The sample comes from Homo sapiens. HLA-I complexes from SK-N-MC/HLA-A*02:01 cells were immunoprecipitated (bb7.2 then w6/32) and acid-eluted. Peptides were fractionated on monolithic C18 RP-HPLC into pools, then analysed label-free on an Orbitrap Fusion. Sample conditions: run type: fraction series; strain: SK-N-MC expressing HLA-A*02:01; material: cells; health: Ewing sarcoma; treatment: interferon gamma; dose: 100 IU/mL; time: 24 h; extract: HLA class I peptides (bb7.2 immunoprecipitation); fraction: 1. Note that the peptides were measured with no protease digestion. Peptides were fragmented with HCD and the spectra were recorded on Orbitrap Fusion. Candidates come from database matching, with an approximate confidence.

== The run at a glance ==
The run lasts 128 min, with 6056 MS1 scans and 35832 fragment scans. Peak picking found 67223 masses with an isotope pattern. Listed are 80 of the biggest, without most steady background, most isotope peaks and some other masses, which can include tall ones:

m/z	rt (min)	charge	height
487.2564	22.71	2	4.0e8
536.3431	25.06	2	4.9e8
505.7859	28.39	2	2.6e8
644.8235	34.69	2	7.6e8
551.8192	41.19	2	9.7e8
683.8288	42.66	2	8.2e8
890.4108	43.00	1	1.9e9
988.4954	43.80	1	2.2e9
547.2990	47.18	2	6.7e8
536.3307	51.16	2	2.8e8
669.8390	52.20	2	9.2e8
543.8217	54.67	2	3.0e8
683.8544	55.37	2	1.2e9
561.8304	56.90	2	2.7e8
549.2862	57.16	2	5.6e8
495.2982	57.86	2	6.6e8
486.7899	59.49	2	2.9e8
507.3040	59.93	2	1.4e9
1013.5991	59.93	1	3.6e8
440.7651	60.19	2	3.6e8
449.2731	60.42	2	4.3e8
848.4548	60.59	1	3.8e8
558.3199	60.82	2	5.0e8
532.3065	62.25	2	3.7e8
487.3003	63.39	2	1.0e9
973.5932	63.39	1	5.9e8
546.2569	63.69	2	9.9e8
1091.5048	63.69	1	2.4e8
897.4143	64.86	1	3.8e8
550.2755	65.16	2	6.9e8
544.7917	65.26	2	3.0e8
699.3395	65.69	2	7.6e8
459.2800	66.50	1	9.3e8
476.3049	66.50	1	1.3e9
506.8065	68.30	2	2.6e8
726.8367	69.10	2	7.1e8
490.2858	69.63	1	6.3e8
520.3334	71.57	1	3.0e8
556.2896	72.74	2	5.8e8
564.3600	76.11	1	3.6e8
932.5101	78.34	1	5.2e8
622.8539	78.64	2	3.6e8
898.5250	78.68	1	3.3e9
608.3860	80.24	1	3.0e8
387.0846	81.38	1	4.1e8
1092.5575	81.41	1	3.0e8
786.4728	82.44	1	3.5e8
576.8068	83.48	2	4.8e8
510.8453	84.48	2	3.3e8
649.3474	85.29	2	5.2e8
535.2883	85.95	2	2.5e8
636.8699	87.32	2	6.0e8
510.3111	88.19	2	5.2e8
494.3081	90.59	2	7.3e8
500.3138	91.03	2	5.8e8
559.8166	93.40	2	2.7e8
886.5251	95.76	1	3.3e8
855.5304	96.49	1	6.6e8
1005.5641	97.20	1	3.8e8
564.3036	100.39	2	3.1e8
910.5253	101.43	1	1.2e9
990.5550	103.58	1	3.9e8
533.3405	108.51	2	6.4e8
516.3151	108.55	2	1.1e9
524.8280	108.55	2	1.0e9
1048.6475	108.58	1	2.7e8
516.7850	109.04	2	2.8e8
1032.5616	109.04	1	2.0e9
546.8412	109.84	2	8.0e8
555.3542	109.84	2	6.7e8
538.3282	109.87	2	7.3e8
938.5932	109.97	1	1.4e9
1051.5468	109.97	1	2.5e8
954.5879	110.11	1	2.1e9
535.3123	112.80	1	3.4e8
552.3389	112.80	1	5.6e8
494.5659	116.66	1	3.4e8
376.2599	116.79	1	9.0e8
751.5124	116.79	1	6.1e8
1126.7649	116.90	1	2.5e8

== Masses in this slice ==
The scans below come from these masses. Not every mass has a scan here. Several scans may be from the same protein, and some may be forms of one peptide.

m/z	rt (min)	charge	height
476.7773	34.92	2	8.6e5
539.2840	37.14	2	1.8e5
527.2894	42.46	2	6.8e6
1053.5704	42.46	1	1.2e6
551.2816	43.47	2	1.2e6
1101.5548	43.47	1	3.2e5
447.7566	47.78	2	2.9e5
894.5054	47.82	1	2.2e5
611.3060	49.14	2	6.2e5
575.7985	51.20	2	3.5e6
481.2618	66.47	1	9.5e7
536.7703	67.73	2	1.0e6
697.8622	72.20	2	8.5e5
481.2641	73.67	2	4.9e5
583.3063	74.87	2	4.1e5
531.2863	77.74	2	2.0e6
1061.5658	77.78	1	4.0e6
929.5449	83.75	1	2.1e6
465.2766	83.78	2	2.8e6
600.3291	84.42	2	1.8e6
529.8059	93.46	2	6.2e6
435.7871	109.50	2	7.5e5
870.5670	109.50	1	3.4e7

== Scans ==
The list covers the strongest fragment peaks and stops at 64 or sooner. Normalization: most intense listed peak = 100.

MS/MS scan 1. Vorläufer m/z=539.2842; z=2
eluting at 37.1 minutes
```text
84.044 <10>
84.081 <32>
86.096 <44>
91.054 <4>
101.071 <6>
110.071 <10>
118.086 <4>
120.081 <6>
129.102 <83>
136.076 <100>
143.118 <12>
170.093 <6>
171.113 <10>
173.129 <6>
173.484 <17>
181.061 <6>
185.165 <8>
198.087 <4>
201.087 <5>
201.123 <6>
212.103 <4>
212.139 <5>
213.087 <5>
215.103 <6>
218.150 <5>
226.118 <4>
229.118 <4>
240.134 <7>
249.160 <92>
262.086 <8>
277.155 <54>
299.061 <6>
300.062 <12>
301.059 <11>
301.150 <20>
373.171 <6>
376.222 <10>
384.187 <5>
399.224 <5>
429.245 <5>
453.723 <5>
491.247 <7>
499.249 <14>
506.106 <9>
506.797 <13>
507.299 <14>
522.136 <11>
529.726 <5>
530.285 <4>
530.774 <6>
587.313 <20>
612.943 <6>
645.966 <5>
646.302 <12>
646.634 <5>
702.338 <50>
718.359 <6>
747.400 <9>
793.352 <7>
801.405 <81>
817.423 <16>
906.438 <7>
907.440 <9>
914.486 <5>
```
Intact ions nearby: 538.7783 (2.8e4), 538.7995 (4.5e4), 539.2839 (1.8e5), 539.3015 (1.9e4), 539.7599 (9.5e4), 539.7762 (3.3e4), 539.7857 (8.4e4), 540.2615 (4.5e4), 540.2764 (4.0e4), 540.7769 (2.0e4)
Call: YLVDGTKPNA
Estimated probability: 99%
Annotation:
84.081 → imm K-NH3
86.096 → imm L/I
136.076 → imm Y
212.103 → int(PN)
215.103 → int(VD)
249.160 → a2
277.155 → b2
301.150 → y3
373.171 → int(VDGT)
376.222 → b3
429.245 → y4
491.247 → b4
530.285 → y5
530.774 → precursor-NH3 2+
587.313 → y6
702.338 → y7
801.405 → y8
914.486 → y9

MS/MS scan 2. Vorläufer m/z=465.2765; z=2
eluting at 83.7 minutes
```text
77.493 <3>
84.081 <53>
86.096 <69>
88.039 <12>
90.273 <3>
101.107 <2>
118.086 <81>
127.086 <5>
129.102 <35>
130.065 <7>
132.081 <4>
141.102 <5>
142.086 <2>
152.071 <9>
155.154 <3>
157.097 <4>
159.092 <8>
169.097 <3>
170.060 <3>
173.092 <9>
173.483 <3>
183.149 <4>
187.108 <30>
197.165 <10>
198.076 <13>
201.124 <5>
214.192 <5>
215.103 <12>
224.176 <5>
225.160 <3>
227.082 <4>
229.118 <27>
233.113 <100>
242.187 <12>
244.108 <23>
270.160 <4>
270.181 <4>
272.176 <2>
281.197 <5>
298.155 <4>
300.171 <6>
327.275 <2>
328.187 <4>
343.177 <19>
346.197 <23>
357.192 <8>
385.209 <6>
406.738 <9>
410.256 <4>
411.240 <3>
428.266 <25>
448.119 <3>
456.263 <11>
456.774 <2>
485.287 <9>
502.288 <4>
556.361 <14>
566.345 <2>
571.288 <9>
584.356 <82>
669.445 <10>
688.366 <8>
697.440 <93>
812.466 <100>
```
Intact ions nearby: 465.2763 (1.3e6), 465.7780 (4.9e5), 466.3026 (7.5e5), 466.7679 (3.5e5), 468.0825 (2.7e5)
Call: KLWGVIDV
Estimated probability: 99%
Annotation:
84.081 → imm K-NH3
86.096 → imm L/I
88.039 → imm D
101.107 → a1
118.086 → y1
129.102 → int(GV-CO)
157.097 → int(GV)
159.092 → imm W
201.124 → int(ID-CO)
214.192 → a2
215.103 → y2-H2O
224.176 → b2-H2O
225.160 → b2-NH3
229.118 → int(ID)
233.113 → y2
242.187 → b2
244.108 → int(WG)
270.181 → int(GVI)
272.176 → int(LW-CO)
300.171 → int(LW)
328.187 → y3-H2O
343.177 → int(WGV)
346.197 → y3
357.192 → int(LWG)
385.209 → int(GVID)
406.738 → b7 2+
410.256 → b3-H2O
411.240 → b3-NH3
428.266 → b3
456.263 → int(LWGV)
485.287 → b4
502.288 → y5
556.361 → a5
566.345 → b5-H2O
584.356 → b5
669.445 → a6
688.366 → y6
697.440 → b6
812.466 → b7

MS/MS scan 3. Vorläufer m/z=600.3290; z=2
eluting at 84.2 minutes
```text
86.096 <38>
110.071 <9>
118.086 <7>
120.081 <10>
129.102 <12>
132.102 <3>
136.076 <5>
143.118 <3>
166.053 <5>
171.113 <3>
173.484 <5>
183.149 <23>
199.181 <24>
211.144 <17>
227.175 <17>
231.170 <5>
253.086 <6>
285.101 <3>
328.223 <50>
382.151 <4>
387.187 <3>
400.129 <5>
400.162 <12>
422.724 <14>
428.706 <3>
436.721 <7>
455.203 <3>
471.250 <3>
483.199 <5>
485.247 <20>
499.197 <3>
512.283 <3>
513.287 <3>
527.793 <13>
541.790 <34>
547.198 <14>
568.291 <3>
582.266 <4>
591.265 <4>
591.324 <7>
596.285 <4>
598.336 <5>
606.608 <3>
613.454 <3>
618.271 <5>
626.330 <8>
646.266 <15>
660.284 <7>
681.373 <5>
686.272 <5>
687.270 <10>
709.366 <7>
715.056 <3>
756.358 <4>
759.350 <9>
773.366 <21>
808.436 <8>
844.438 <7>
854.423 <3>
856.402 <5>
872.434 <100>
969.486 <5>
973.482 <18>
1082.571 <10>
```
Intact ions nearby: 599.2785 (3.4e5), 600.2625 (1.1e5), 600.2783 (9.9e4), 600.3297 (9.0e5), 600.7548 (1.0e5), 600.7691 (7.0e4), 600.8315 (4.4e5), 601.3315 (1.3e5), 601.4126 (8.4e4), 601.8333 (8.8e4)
Call: ILFDHM[Oxidation]VPLV
Estimated probability: 99%
Annotation:
86.096 → imm L/I
110.071 → imm H
118.086 → y1
120.081 → imm F
183.149 → int(PL-CO)
199.181 → a2
211.144 → int(PL)
227.175 → b2
231.170 → y2
285.101 → int(HM[Oxidation])
328.223 → y3
387.187 → b6 2+
400.129 → int(DHM[Oxidation])
400.162 → int(FDH)
436.721 → b7 2+
485.247 → b8 2+
499.197 → int(DHM[Oxidation]V)
541.790 → b9 2+
547.198 → int(FDHM[Oxidation])
591.324 → precursor-H2O 2+
598.336 → a5
626.330 → b5
709.366 → b6-CH4SO
773.366 → b6
808.436 → b7-CH4SO
844.438 → a7
854.423 → b7-H2O
872.434 → b7
969.486 → b8
973.482 → y8
1082.571 → b9

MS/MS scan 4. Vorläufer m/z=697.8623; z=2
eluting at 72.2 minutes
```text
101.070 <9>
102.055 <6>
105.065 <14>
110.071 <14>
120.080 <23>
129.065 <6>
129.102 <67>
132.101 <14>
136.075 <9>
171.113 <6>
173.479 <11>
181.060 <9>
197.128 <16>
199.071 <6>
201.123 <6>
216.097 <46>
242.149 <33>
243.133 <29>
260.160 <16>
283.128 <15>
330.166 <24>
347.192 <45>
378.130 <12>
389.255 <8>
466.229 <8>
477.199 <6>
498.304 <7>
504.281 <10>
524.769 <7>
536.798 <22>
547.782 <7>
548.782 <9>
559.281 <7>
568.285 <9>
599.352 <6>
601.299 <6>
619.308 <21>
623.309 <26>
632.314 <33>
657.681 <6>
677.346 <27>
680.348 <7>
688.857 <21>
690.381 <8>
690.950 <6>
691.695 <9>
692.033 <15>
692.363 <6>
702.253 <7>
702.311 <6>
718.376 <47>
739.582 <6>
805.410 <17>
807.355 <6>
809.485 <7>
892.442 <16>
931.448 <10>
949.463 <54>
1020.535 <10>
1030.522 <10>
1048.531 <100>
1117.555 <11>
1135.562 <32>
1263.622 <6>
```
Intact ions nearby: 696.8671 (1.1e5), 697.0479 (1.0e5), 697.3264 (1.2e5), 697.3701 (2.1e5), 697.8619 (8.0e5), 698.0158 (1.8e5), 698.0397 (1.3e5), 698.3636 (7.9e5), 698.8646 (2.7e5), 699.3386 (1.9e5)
Call: KIFDDVSSGVSQL
Estimated probability: 99%
Annotation:
101.070 → imm Q
120.080 → imm F
132.101 → y1
216.097 → int(SQ)
242.149 → y2-H2O
243.133 → y2-NH3
260.160 → y2
330.166 → y3-NH3
347.192 → y3
378.130 → int(FDD)
389.255 → b3
466.229 → b9-H2O 2+
477.199 → int(FDDV)
504.281 → b4
524.769 → b10 2+
559.281 → b11-H2O 2+
568.285 → b11 2+
601.299 → b5-H2O
619.308 → b5
623.309 → b12-H2O 2+
632.314 → b12 2+
677.346 → y7
688.857 → precursor-H2O 2+
690.381 → a6
718.376 → b6
805.410 → b7
892.442 → b8
931.448 → b9-H2O
949.463 → b9
1020.535 → a10
1030.522 → b10-H2O
1048.531 → b10
1117.555 → b11-H2O
1135.562 → b11
1263.622 → b12

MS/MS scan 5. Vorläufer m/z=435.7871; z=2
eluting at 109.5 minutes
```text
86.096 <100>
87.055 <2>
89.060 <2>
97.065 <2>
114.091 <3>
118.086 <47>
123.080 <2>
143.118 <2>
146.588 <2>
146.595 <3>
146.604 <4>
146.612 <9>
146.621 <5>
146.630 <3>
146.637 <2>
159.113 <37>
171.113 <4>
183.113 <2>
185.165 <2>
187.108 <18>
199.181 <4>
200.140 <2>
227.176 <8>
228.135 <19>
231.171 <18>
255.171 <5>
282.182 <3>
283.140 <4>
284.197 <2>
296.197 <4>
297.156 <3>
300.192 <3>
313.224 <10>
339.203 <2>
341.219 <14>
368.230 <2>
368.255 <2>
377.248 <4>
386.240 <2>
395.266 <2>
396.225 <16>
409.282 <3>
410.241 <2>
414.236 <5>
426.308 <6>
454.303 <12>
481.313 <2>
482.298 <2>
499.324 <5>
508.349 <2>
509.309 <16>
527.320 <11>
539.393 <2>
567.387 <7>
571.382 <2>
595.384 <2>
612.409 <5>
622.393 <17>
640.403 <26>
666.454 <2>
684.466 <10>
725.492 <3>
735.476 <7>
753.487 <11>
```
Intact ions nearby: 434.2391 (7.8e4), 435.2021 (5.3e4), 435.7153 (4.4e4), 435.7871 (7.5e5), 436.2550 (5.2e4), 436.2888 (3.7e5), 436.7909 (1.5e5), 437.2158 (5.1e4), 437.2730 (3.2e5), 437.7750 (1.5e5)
Call: SVIGGLLLV
Estimated probability: 99%
Annotation:
86.096 → imm L/I
118.086 → y1
143.118 → int(IG-CO)
159.113 → a2
171.113 → int(IG)
187.108 → b2
199.181 → int(LL-CO)
227.176 → int(LL)
228.135 → int(IGG)
231.171 → y2
282.182 → b3-H2O
284.197 → int(GLL)
300.192 → b3
339.203 → b4-H2O
341.219 → int(IGGL)
386.240 → a5
396.225 → b5-H2O
414.236 → b5
499.324 → a6
509.309 → b6-H2O
527.320 → b6
571.382 → y6
612.409 → a7
622.393 → b7-H2O
640.403 → b7
684.466 → y7
725.492 → a8
735.476 → b8-H2O
753.487 → b8

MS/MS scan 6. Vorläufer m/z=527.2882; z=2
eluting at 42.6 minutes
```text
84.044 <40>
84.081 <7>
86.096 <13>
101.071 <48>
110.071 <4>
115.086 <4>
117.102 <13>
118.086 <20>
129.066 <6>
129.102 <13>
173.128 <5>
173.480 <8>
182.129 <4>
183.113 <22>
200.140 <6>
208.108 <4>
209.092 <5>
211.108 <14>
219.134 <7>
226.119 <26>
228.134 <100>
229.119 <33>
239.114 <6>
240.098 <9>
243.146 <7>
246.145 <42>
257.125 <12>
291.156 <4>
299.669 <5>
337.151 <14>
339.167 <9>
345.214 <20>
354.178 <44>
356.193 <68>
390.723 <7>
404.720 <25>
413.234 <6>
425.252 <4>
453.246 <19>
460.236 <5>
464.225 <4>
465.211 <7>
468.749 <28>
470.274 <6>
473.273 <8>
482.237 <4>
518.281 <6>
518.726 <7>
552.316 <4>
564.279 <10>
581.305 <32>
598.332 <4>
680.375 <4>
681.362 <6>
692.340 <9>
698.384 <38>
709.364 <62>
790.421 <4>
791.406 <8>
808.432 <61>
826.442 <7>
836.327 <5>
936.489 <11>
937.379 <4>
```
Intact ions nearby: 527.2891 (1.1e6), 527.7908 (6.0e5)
Call: QPQQVQVQV
Estimated probability: 90%
Annotation:
84.044 → imm Q-NH3
101.071 → a1
118.086 → y1
208.108 → b2-H2O
209.092 → b2-NH3
226.119 → b2
228.134 → y2-H2O
229.119 → y2-NH3
246.145 → y2
257.125 → int(QQ)
337.151 → b3-NH3
345.214 → y3
354.178 → b3
356.193 → int(QQV)
453.246 → int(PQQV)
464.225 → b4-H2O
465.211 → b4-NH3
473.273 → y4
482.237 → b4
518.281 → precursor-H2O 2+
564.279 → b5-NH3
581.305 → b5
680.375 → int(PQQVQV)
692.340 → b6-NH3
709.364 → b6
790.421 → b7-H2O
791.406 → b7-NH3
808.432 → b7
936.489 → b8

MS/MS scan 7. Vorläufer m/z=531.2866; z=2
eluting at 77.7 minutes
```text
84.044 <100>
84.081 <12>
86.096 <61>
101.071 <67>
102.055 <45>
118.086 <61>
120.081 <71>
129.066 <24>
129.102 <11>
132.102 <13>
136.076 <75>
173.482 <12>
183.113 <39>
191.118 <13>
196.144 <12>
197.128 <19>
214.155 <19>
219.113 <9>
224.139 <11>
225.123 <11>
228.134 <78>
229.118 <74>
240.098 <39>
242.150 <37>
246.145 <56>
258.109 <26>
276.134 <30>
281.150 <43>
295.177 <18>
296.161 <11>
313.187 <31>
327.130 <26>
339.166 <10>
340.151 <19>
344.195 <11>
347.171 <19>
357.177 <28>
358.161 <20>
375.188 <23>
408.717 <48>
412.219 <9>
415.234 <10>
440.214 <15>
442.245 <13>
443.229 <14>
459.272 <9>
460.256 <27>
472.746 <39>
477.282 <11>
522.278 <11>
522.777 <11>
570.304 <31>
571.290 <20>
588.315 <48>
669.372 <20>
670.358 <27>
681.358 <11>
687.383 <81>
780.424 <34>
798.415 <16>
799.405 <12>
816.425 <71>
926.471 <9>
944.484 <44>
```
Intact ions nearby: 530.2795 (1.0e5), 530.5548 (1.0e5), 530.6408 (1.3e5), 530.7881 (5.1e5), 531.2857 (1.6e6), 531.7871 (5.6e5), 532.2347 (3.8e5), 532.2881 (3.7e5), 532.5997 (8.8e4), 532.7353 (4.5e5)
Call: QLAFQVEQV
Estimated probability: 99%
Annotation:
84.044 → imm E-H2O
86.096 → imm L/I
101.071 → a1
102.055 → imm E
118.086 → y1
120.081 → imm F
191.118 → int(AF-CO)
214.155 → a2
219.113 → int(AF)
224.139 → b2-H2O
225.123 → b2-NH3
228.134 → y2-H2O
229.118 → y2-NH3
240.098 → int(EQ-H2O)
242.150 → b2
246.145 → y2
258.109 → int(EQ)
276.134 → int(FQ)
295.177 → b3-H2O
296.161 → b3-NH3
313.187 → b3
347.171 → int(AFQ)
357.177 → y3-H2O
358.161 → y3-NH3
375.188 → y3
442.245 → b4-H2O
443.229 → b4-NH3
460.256 → b4
522.278 → precursor-H2O 2+
522.777 → precursor-NH3 2+
570.304 → b5-H2O
571.290 → b5-NH3
588.315 → b5
669.372 → b6-H2O
670.358 → b6-NH3
687.383 → b6
798.415 → b7-H2O
799.405 → b7-NH3
816.425 → b7
926.471 → b8-H2O
944.484 → b8

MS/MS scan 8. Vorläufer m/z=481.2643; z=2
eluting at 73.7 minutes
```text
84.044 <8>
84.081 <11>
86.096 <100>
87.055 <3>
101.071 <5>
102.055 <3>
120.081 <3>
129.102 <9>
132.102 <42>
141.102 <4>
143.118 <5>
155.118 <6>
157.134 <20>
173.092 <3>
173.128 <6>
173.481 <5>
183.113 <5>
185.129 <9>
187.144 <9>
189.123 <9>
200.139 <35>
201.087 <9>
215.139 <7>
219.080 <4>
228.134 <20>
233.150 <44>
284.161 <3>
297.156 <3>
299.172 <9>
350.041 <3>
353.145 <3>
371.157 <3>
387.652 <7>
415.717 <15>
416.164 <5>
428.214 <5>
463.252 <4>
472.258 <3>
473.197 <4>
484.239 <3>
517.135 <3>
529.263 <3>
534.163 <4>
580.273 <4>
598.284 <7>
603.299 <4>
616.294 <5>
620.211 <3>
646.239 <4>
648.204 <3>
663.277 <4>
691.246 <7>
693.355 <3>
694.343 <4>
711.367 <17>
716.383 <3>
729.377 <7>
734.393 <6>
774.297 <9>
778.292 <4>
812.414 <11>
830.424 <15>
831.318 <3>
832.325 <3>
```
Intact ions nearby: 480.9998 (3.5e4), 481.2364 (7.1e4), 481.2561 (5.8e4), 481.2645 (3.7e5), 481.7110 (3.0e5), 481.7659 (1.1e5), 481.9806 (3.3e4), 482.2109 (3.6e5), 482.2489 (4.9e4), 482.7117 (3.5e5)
Call: NIAETSLTI
Estimated probability: 50%
Competing matches: NIAETSITI, 50%
Annotation under the best match:
84.044 → imm E-H2O
86.096 → imm L/I
87.055 → a1
102.055 → imm E
132.102 → y1
157.134 → int(IA-CO)
173.092 → int(AE-CO)
185.129 → int(IA)
200.139 → a2
201.087 → int(AE)
215.139 → y2-H2O
228.134 → b2
233.150 → y2
299.172 → b3
428.214 → b4
472.258 → precursor-H2O 2+
529.263 → b5
598.284 → b6-H2O
616.294 → b6
711.367 → b7-H2O
716.383 → y7-H2O
729.377 → b7
734.393 → y7
812.414 → b8-H2O
830.424 → b8

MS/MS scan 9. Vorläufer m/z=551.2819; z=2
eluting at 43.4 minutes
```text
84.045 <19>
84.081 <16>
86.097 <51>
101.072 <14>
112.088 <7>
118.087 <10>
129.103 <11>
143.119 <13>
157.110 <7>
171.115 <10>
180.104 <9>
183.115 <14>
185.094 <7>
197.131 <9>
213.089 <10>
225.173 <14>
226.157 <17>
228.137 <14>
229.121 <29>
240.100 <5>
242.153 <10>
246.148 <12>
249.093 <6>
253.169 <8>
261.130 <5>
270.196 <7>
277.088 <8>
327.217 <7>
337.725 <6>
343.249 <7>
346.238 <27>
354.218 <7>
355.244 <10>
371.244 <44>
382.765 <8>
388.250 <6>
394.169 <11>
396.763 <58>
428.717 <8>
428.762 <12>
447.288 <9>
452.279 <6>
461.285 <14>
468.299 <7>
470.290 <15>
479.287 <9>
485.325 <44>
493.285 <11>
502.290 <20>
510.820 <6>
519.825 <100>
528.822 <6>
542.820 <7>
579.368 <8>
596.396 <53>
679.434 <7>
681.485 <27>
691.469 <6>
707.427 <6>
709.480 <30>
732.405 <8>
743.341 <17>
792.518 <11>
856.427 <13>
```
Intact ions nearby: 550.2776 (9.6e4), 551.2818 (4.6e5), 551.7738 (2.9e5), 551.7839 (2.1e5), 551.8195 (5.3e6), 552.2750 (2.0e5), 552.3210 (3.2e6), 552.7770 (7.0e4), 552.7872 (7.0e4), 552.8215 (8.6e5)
Call: TQQEQQIQV
Estimated probability: 90%
Annotation:
84.045 → imm E-H2O
86.097 → imm L/I
101.072 → imm Q
118.087 → y1
213.089 → b2-NH3
229.121 → y2-NH3
246.148 → y2
743.341 → b6
856.427 → b7

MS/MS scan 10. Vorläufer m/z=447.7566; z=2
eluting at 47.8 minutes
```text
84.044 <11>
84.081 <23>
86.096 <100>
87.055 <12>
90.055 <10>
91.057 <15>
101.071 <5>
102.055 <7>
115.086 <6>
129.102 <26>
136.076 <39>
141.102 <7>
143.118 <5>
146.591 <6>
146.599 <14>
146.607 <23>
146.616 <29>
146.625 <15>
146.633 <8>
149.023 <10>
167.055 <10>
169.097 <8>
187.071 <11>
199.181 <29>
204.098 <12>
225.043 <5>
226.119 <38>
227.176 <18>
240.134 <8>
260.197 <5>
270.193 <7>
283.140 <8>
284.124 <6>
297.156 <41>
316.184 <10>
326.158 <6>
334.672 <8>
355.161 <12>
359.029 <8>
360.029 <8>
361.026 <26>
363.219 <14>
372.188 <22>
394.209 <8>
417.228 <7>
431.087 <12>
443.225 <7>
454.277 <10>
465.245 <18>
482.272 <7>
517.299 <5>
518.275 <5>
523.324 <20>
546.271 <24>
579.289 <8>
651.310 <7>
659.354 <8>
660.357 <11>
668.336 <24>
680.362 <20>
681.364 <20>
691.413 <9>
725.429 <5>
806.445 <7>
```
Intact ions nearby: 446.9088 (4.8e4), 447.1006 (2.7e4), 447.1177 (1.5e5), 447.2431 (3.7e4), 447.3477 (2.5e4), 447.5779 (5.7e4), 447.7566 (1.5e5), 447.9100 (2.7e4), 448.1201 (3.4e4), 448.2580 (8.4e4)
Call: ILPQAPANA
Estimated probability: 90%
Annotation:
84.044 → imm Q-NH3
86.096 → imm L/I
87.055 → imm N
90.055 → y1
101.071 → imm Q
187.071 → y2-NH3
199.181 → a2
204.098 → y2
227.176 → b2
240.134 → int(APA)
283.140 → int(PAN)
297.156 → int(PQA)
355.161 → y4-NH3
372.188 → y4
394.209 → int(PQAP)
443.225 → y5
465.245 → int(PQAPA)
523.324 → b5
579.289 → int(PQAPAN)
651.310 → y7-NH3
668.336 → y7
691.413 → b7
Looks chimeric with: RLM[Oxidation]EIYQEKL [z=3] - y2 260.197, b2 270.193, b3 417.228, y4 517.299, b4 546.271, b5 659.354, y5 680.362

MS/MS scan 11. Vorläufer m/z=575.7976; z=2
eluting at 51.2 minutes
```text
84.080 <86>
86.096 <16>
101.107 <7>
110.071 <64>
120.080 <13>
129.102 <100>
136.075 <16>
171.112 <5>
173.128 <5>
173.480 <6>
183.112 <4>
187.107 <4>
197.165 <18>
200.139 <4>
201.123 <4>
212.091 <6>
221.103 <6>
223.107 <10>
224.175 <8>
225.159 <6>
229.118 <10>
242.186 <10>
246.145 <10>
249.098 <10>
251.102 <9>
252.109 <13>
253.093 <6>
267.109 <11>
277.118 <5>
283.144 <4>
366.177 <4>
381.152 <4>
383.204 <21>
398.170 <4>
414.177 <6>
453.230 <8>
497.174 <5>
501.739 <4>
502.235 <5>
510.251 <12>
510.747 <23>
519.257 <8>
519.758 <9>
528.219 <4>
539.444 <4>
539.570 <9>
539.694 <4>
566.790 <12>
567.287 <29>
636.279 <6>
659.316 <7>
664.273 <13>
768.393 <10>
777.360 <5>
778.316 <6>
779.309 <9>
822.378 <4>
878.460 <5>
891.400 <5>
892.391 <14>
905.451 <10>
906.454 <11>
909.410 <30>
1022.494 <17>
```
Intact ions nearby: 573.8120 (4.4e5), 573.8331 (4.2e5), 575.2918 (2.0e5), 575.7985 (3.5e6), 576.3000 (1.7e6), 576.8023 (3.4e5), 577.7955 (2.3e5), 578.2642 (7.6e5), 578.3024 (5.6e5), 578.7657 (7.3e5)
Call: KLSYFEHNL
Estimated probability: 99%
Annotation:
84.080 → imm K-NH3
86.096 → imm L/I
101.107 → a1
110.071 → imm H
120.080 → imm F
136.075 → imm Y
173.128 → int(LS-CO)
183.112 → int(LS-H2O)
201.123 → int(LS)
223.107 → int(SY-CO)
224.175 → b2-H2O
225.159 → b2-NH3
229.118 → y2-NH3
242.186 → b2
246.145 → y2
249.098 → int(EH-H2O)
251.102 → int(SY)
252.109 → int(HN)
267.109 → int(EH)
277.118 → int(FE)
366.177 → y3-NH3
381.152 → int(EHN)
383.204 → y3
398.170 → int(SYF)
414.177 → int(FEH)
453.230 → b7 2+
501.739 → b8-NH3 2+
510.251 → b8 2+
528.219 → int(FEHN)
566.790 → precursor-H2O 2+
567.287 → precursor-NH3 2+
659.316 → y5
768.393 → b6
822.378 → y6
891.400 → y7-H2O
892.391 → y7-NH3
905.451 → b7
906.454 → b7 13C
909.410 → y7
1022.494 → y8

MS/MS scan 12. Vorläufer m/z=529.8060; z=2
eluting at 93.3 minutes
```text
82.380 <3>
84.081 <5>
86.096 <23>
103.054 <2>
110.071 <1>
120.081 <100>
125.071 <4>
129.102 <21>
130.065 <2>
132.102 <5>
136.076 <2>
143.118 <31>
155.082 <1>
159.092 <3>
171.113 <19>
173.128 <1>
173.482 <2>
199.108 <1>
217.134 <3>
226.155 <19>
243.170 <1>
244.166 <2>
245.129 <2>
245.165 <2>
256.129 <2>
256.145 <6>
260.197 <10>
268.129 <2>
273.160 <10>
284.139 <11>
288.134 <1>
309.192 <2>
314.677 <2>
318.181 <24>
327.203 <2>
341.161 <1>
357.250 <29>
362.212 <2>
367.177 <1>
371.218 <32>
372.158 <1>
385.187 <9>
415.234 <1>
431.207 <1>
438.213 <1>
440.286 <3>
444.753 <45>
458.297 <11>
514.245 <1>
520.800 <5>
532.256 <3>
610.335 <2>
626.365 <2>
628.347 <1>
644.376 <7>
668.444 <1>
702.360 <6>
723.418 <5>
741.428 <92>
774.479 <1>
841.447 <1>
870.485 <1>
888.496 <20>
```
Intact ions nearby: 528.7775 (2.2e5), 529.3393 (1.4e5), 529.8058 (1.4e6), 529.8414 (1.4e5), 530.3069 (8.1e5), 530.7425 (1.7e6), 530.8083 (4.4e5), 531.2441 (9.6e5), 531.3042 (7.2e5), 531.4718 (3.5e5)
Call: GLFPWTPKL
Estimated probability: 99%
Annotation:
84.081 → imm K-NH3
86.096 → imm L/I
120.081 → imm F
132.102 → y1
143.118 → a2
159.092 → imm W
171.113 → b2
199.108 → int(TP)
217.134 → int(FP-CO)
226.155 → int(PK)
243.170 → y2-NH3
245.129 → int(FP)
256.145 → int(PW-CO)
260.197 → y2
284.139 → int(PW)
288.134 → int(WT)
309.192 → int(TPK-H2O)
318.181 → b3
327.203 → int(TPK)
357.250 → y3
362.212 → y6-H2O 2+
367.177 → int(PWT-H2O)
371.218 → y6 2+
385.187 → int(PWT)
415.234 → b4
431.207 → int(FPW)
440.286 → y4-H2O
444.753 → y7 2+
458.297 → y4
520.800 → precursor-H2O 2+
532.256 → int(FPWT)
610.335 → int(PWTPK)
626.365 → y5-H2O
644.376 → y5
702.360 → b6
723.418 → y6-H2O
741.428 → y6
870.485 → y7-H2O
888.496 → y7

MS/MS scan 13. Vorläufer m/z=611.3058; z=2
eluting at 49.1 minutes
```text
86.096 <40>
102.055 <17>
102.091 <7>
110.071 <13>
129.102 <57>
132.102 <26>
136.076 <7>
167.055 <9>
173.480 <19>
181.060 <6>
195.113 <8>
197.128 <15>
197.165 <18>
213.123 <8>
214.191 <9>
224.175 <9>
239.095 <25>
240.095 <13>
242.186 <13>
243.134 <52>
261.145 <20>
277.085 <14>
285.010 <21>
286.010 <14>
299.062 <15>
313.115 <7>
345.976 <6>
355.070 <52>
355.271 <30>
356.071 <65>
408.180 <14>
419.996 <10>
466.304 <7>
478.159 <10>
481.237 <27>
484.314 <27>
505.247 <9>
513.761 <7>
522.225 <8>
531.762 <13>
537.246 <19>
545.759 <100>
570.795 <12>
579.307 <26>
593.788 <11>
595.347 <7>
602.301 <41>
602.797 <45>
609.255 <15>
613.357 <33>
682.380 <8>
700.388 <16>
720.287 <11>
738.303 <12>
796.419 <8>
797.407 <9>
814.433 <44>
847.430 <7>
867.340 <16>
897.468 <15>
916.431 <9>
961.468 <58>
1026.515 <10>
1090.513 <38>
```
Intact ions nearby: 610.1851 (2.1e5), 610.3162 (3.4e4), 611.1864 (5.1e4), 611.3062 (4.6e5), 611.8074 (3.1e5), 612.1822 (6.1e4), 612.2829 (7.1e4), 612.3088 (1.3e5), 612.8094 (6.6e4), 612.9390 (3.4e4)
Call: KLLEESNM[Oxidation]EL
Estimated probability: 99%
Annotation:
86.096 → imm L/I
102.055 → imm E
132.102 → y1
214.191 → a2
224.175 → b2-H2O
242.186 → b2
243.134 → y2-H2O
261.145 → y2
277.085 → int(M[Oxidation]E)
355.271 → b3
408.180 → y3
466.304 → b4-H2O
478.159 → int(ESNM[Oxidation])
481.237 → b8 2+
484.314 → b4
522.225 → y4
537.246 → b9-NH3 2+
545.759 → b9 2+
579.307 → precursor-CH4SO 2+
595.347 → b5-H2O
602.301 → precursor-H2O 2+
602.797 → precursor-NH3 2+
609.255 → y5
613.357 → b5
682.380 → b6-H2O
700.388 → b6
720.287 → y6-H2O
738.303 → y6
796.419 → b7-H2O
797.407 → b7-NH3
814.433 → b7
867.340 → y7
897.468 → b8-CH4SO
916.431 → y8-CH4SO
961.468 → b8
1026.515 → b9-CH4SO
1090.513 → b9

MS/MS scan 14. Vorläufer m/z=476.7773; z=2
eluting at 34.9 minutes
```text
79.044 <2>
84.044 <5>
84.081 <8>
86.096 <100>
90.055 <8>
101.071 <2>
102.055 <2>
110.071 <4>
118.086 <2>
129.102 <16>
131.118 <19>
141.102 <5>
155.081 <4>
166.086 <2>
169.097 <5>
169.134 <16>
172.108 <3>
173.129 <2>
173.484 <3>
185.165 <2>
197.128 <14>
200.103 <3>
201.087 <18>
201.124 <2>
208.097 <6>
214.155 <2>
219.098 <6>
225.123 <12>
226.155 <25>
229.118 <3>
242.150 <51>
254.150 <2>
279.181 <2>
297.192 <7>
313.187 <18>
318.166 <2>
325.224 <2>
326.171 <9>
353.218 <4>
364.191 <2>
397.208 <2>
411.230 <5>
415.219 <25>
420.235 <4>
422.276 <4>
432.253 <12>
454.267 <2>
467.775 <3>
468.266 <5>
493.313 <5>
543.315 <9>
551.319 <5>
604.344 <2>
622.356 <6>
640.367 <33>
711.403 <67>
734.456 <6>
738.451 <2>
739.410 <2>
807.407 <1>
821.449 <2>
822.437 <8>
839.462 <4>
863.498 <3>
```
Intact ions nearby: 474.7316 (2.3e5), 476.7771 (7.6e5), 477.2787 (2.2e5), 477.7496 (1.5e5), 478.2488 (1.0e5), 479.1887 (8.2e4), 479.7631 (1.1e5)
Call: IQAPKPVEA
Estimated probability: 99%
Annotation:
84.044 → imm E-H2O
84.081 → imm K-NH3
86.096 → imm L/I
90.055 → y1
101.071 → imm Q
102.055 → imm E
141.102 → int(AP-CO)
169.097 → int(AP)
169.134 → int(PV-CO)
172.108 → int(QA-CO)
197.128 → int(PV)
200.103 → int(QA)
201.087 → y2-H2O
201.124 → int(VE-CO)
214.155 → a2
219.098 → y2
225.123 → b2-NH3
226.155 → int(PK)
229.118 → int(VE)
242.150 → b2
297.192 → int(APK)
313.187 → b3
318.166 → y3
325.224 → int(KPV)
326.171 → int(PVE)
397.208 → y4-H2O
411.230 → y8-H2O 2+
415.219 → y4
420.235 → y8 2+
422.276 → int(PKPV)
432.253 → b8 2+
454.267 → int(KPVE)
467.775 → precursor-H2O 2+
468.266 → precursor-NH3 2+
543.315 → y5
551.319 → int(PKPVE)
622.356 → y6-H2O
640.367 → y6
711.403 → y7
734.456 → b7
821.449 → y8-H2O
822.437 → y8-NH3
839.462 → y8
863.498 → b8

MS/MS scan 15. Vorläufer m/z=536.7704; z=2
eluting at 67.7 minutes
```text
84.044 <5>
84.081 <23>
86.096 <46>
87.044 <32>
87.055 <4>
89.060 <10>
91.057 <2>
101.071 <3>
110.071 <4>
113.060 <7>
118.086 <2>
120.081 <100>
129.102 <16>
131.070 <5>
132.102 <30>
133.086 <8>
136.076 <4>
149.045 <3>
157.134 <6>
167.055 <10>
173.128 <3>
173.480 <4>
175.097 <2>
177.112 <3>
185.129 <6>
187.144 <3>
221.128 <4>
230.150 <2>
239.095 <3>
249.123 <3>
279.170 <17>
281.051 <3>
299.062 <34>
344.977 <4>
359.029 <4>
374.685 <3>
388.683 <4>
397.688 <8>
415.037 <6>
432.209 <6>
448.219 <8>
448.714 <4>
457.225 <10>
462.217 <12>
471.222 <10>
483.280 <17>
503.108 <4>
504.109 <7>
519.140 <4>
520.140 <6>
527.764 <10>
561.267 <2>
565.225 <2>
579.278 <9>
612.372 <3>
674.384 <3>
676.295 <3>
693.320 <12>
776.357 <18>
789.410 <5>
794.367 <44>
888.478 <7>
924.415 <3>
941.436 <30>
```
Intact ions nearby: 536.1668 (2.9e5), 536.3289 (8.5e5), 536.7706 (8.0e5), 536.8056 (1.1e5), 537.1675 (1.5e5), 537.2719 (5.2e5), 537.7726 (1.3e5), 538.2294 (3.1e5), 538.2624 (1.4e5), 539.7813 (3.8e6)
Call: KTSDFNTFL
Estimated probability: 99%
Annotation:
84.081 → imm K-NH3
86.096 → imm L/I
87.055 → imm N
120.081 → imm F
132.102 → y1
221.128 → int(TF-CO)
230.150 → b2
249.123 → int(TF)
279.170 → y2
388.683 → b7-H2O 2+
397.688 → b7 2+
432.209 → b4
462.217 → b8-H2O 2+
471.222 → b8 2+
527.764 → precursor-H2O 2+
561.267 → b5-H2O
579.278 → b5
676.295 → b6-NH3
693.320 → b6
776.357 → b7-H2O
794.367 → b7
924.415 → b8-NH3
941.436 → b8

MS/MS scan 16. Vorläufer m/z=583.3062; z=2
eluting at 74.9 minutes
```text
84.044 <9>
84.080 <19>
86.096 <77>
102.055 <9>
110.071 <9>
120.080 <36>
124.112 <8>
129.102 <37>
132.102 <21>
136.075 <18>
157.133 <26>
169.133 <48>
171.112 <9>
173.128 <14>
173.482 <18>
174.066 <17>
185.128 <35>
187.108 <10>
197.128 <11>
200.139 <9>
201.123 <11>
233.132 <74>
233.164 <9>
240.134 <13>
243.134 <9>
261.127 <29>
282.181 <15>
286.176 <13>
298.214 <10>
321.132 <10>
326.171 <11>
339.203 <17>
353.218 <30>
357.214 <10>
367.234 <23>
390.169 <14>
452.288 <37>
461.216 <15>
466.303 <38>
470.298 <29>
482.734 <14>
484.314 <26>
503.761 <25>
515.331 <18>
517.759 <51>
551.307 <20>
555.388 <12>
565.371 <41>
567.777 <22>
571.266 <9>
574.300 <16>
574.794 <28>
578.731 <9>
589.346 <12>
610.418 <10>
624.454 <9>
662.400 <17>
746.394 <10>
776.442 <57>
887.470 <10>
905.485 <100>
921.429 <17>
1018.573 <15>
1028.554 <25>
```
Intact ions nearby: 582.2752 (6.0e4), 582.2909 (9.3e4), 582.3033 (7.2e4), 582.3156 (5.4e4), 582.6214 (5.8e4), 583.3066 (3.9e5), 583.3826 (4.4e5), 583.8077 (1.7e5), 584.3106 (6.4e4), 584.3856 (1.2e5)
Call: M[Oxidation]LENFRNLL
Estimated probability: 99%
Annotation:
84.044 → imm E-H2O
86.096 → imm L/I
102.055 → imm E
120.080 → imm F
132.102 → y1
197.128 → b2-CH4SO
233.132 → a2
243.134 → int(LE)
261.127 → b2
326.171 → b3-CH4SO
390.169 → b3
461.216 → b7 2+
515.331 → y4
517.759 → b8 2+
551.307 → precursor-CH4SO 2+
574.300 → precursor-H2O 2+
574.794 → precursor-NH3 2+
662.400 → y5
776.442 → y6
887.470 → y7-H2O
905.485 → y7
921.429 → b7
1018.573 → y8

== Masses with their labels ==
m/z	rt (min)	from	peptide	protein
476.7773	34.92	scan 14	IQAPKPVEA	CHORDC1
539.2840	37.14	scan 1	YLVDGTKPNA	AATF
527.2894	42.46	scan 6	QPQQVQVQV	-
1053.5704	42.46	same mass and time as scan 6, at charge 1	QPQQVQVQV	-
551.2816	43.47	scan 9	TQQEQQIQV	QRICH1
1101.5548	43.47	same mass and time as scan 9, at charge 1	TQQEQQIQV	QRICH1
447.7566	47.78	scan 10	ILPQAPANA	AATF
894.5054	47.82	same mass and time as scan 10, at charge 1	ILPQAPANA	AATF
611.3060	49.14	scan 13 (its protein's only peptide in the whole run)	KLLEESNM[Oxidation]EL	KIF3A (rests on one peptide)
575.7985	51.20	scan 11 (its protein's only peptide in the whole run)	KLSYFEHNL	GNL1 (rests on one peptide)
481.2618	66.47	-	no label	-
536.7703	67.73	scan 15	KTSDFNTFL	CHORDC1
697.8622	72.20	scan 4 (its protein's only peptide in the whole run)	KIFDDVSSGVSQL	ARFGAP1 (rests on one peptide)
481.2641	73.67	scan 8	NIAETSLTI (I or L uncertain)	DHX36 (or a close relative)
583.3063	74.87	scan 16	M[Oxidation]LENFRNLL	ZNF223 (or a close relative)
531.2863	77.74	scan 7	QLAFQVEQV	HIP1R
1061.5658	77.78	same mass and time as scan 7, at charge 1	QLAFQVEQV	HIP1R
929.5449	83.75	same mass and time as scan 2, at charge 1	KLWGVIDV	CHORDC1
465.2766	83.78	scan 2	KLWGVIDV	CHORDC1
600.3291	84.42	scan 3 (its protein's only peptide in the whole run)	ILFDHM[Oxidation]VPLV	INTS15 (rests on one peptide)
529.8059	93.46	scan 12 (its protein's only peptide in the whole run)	GLFPWTPKL	PATJ (rests on one peptide)
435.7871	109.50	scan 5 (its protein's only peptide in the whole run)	SVIGGLLLV	SURF4 (rests on one peptide)
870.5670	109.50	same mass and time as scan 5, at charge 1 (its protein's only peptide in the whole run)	SVIGGLLLV	SURF4 (rests on one peptide)

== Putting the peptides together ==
- Scans 1 and 10: 2 peptides of Protein AATF (AATF, Q9NY61). These scans cover residues 305-314 and 440-448 of its 560 residues.
- Scans 2, 14 and 15: 3 peptides of Cysteine and histidine-rich domain-containing protein 1 (CHORDC1, Q9UHD1). These scans cover residues 97-105, 198-206 and 281-288 of its 332 residues.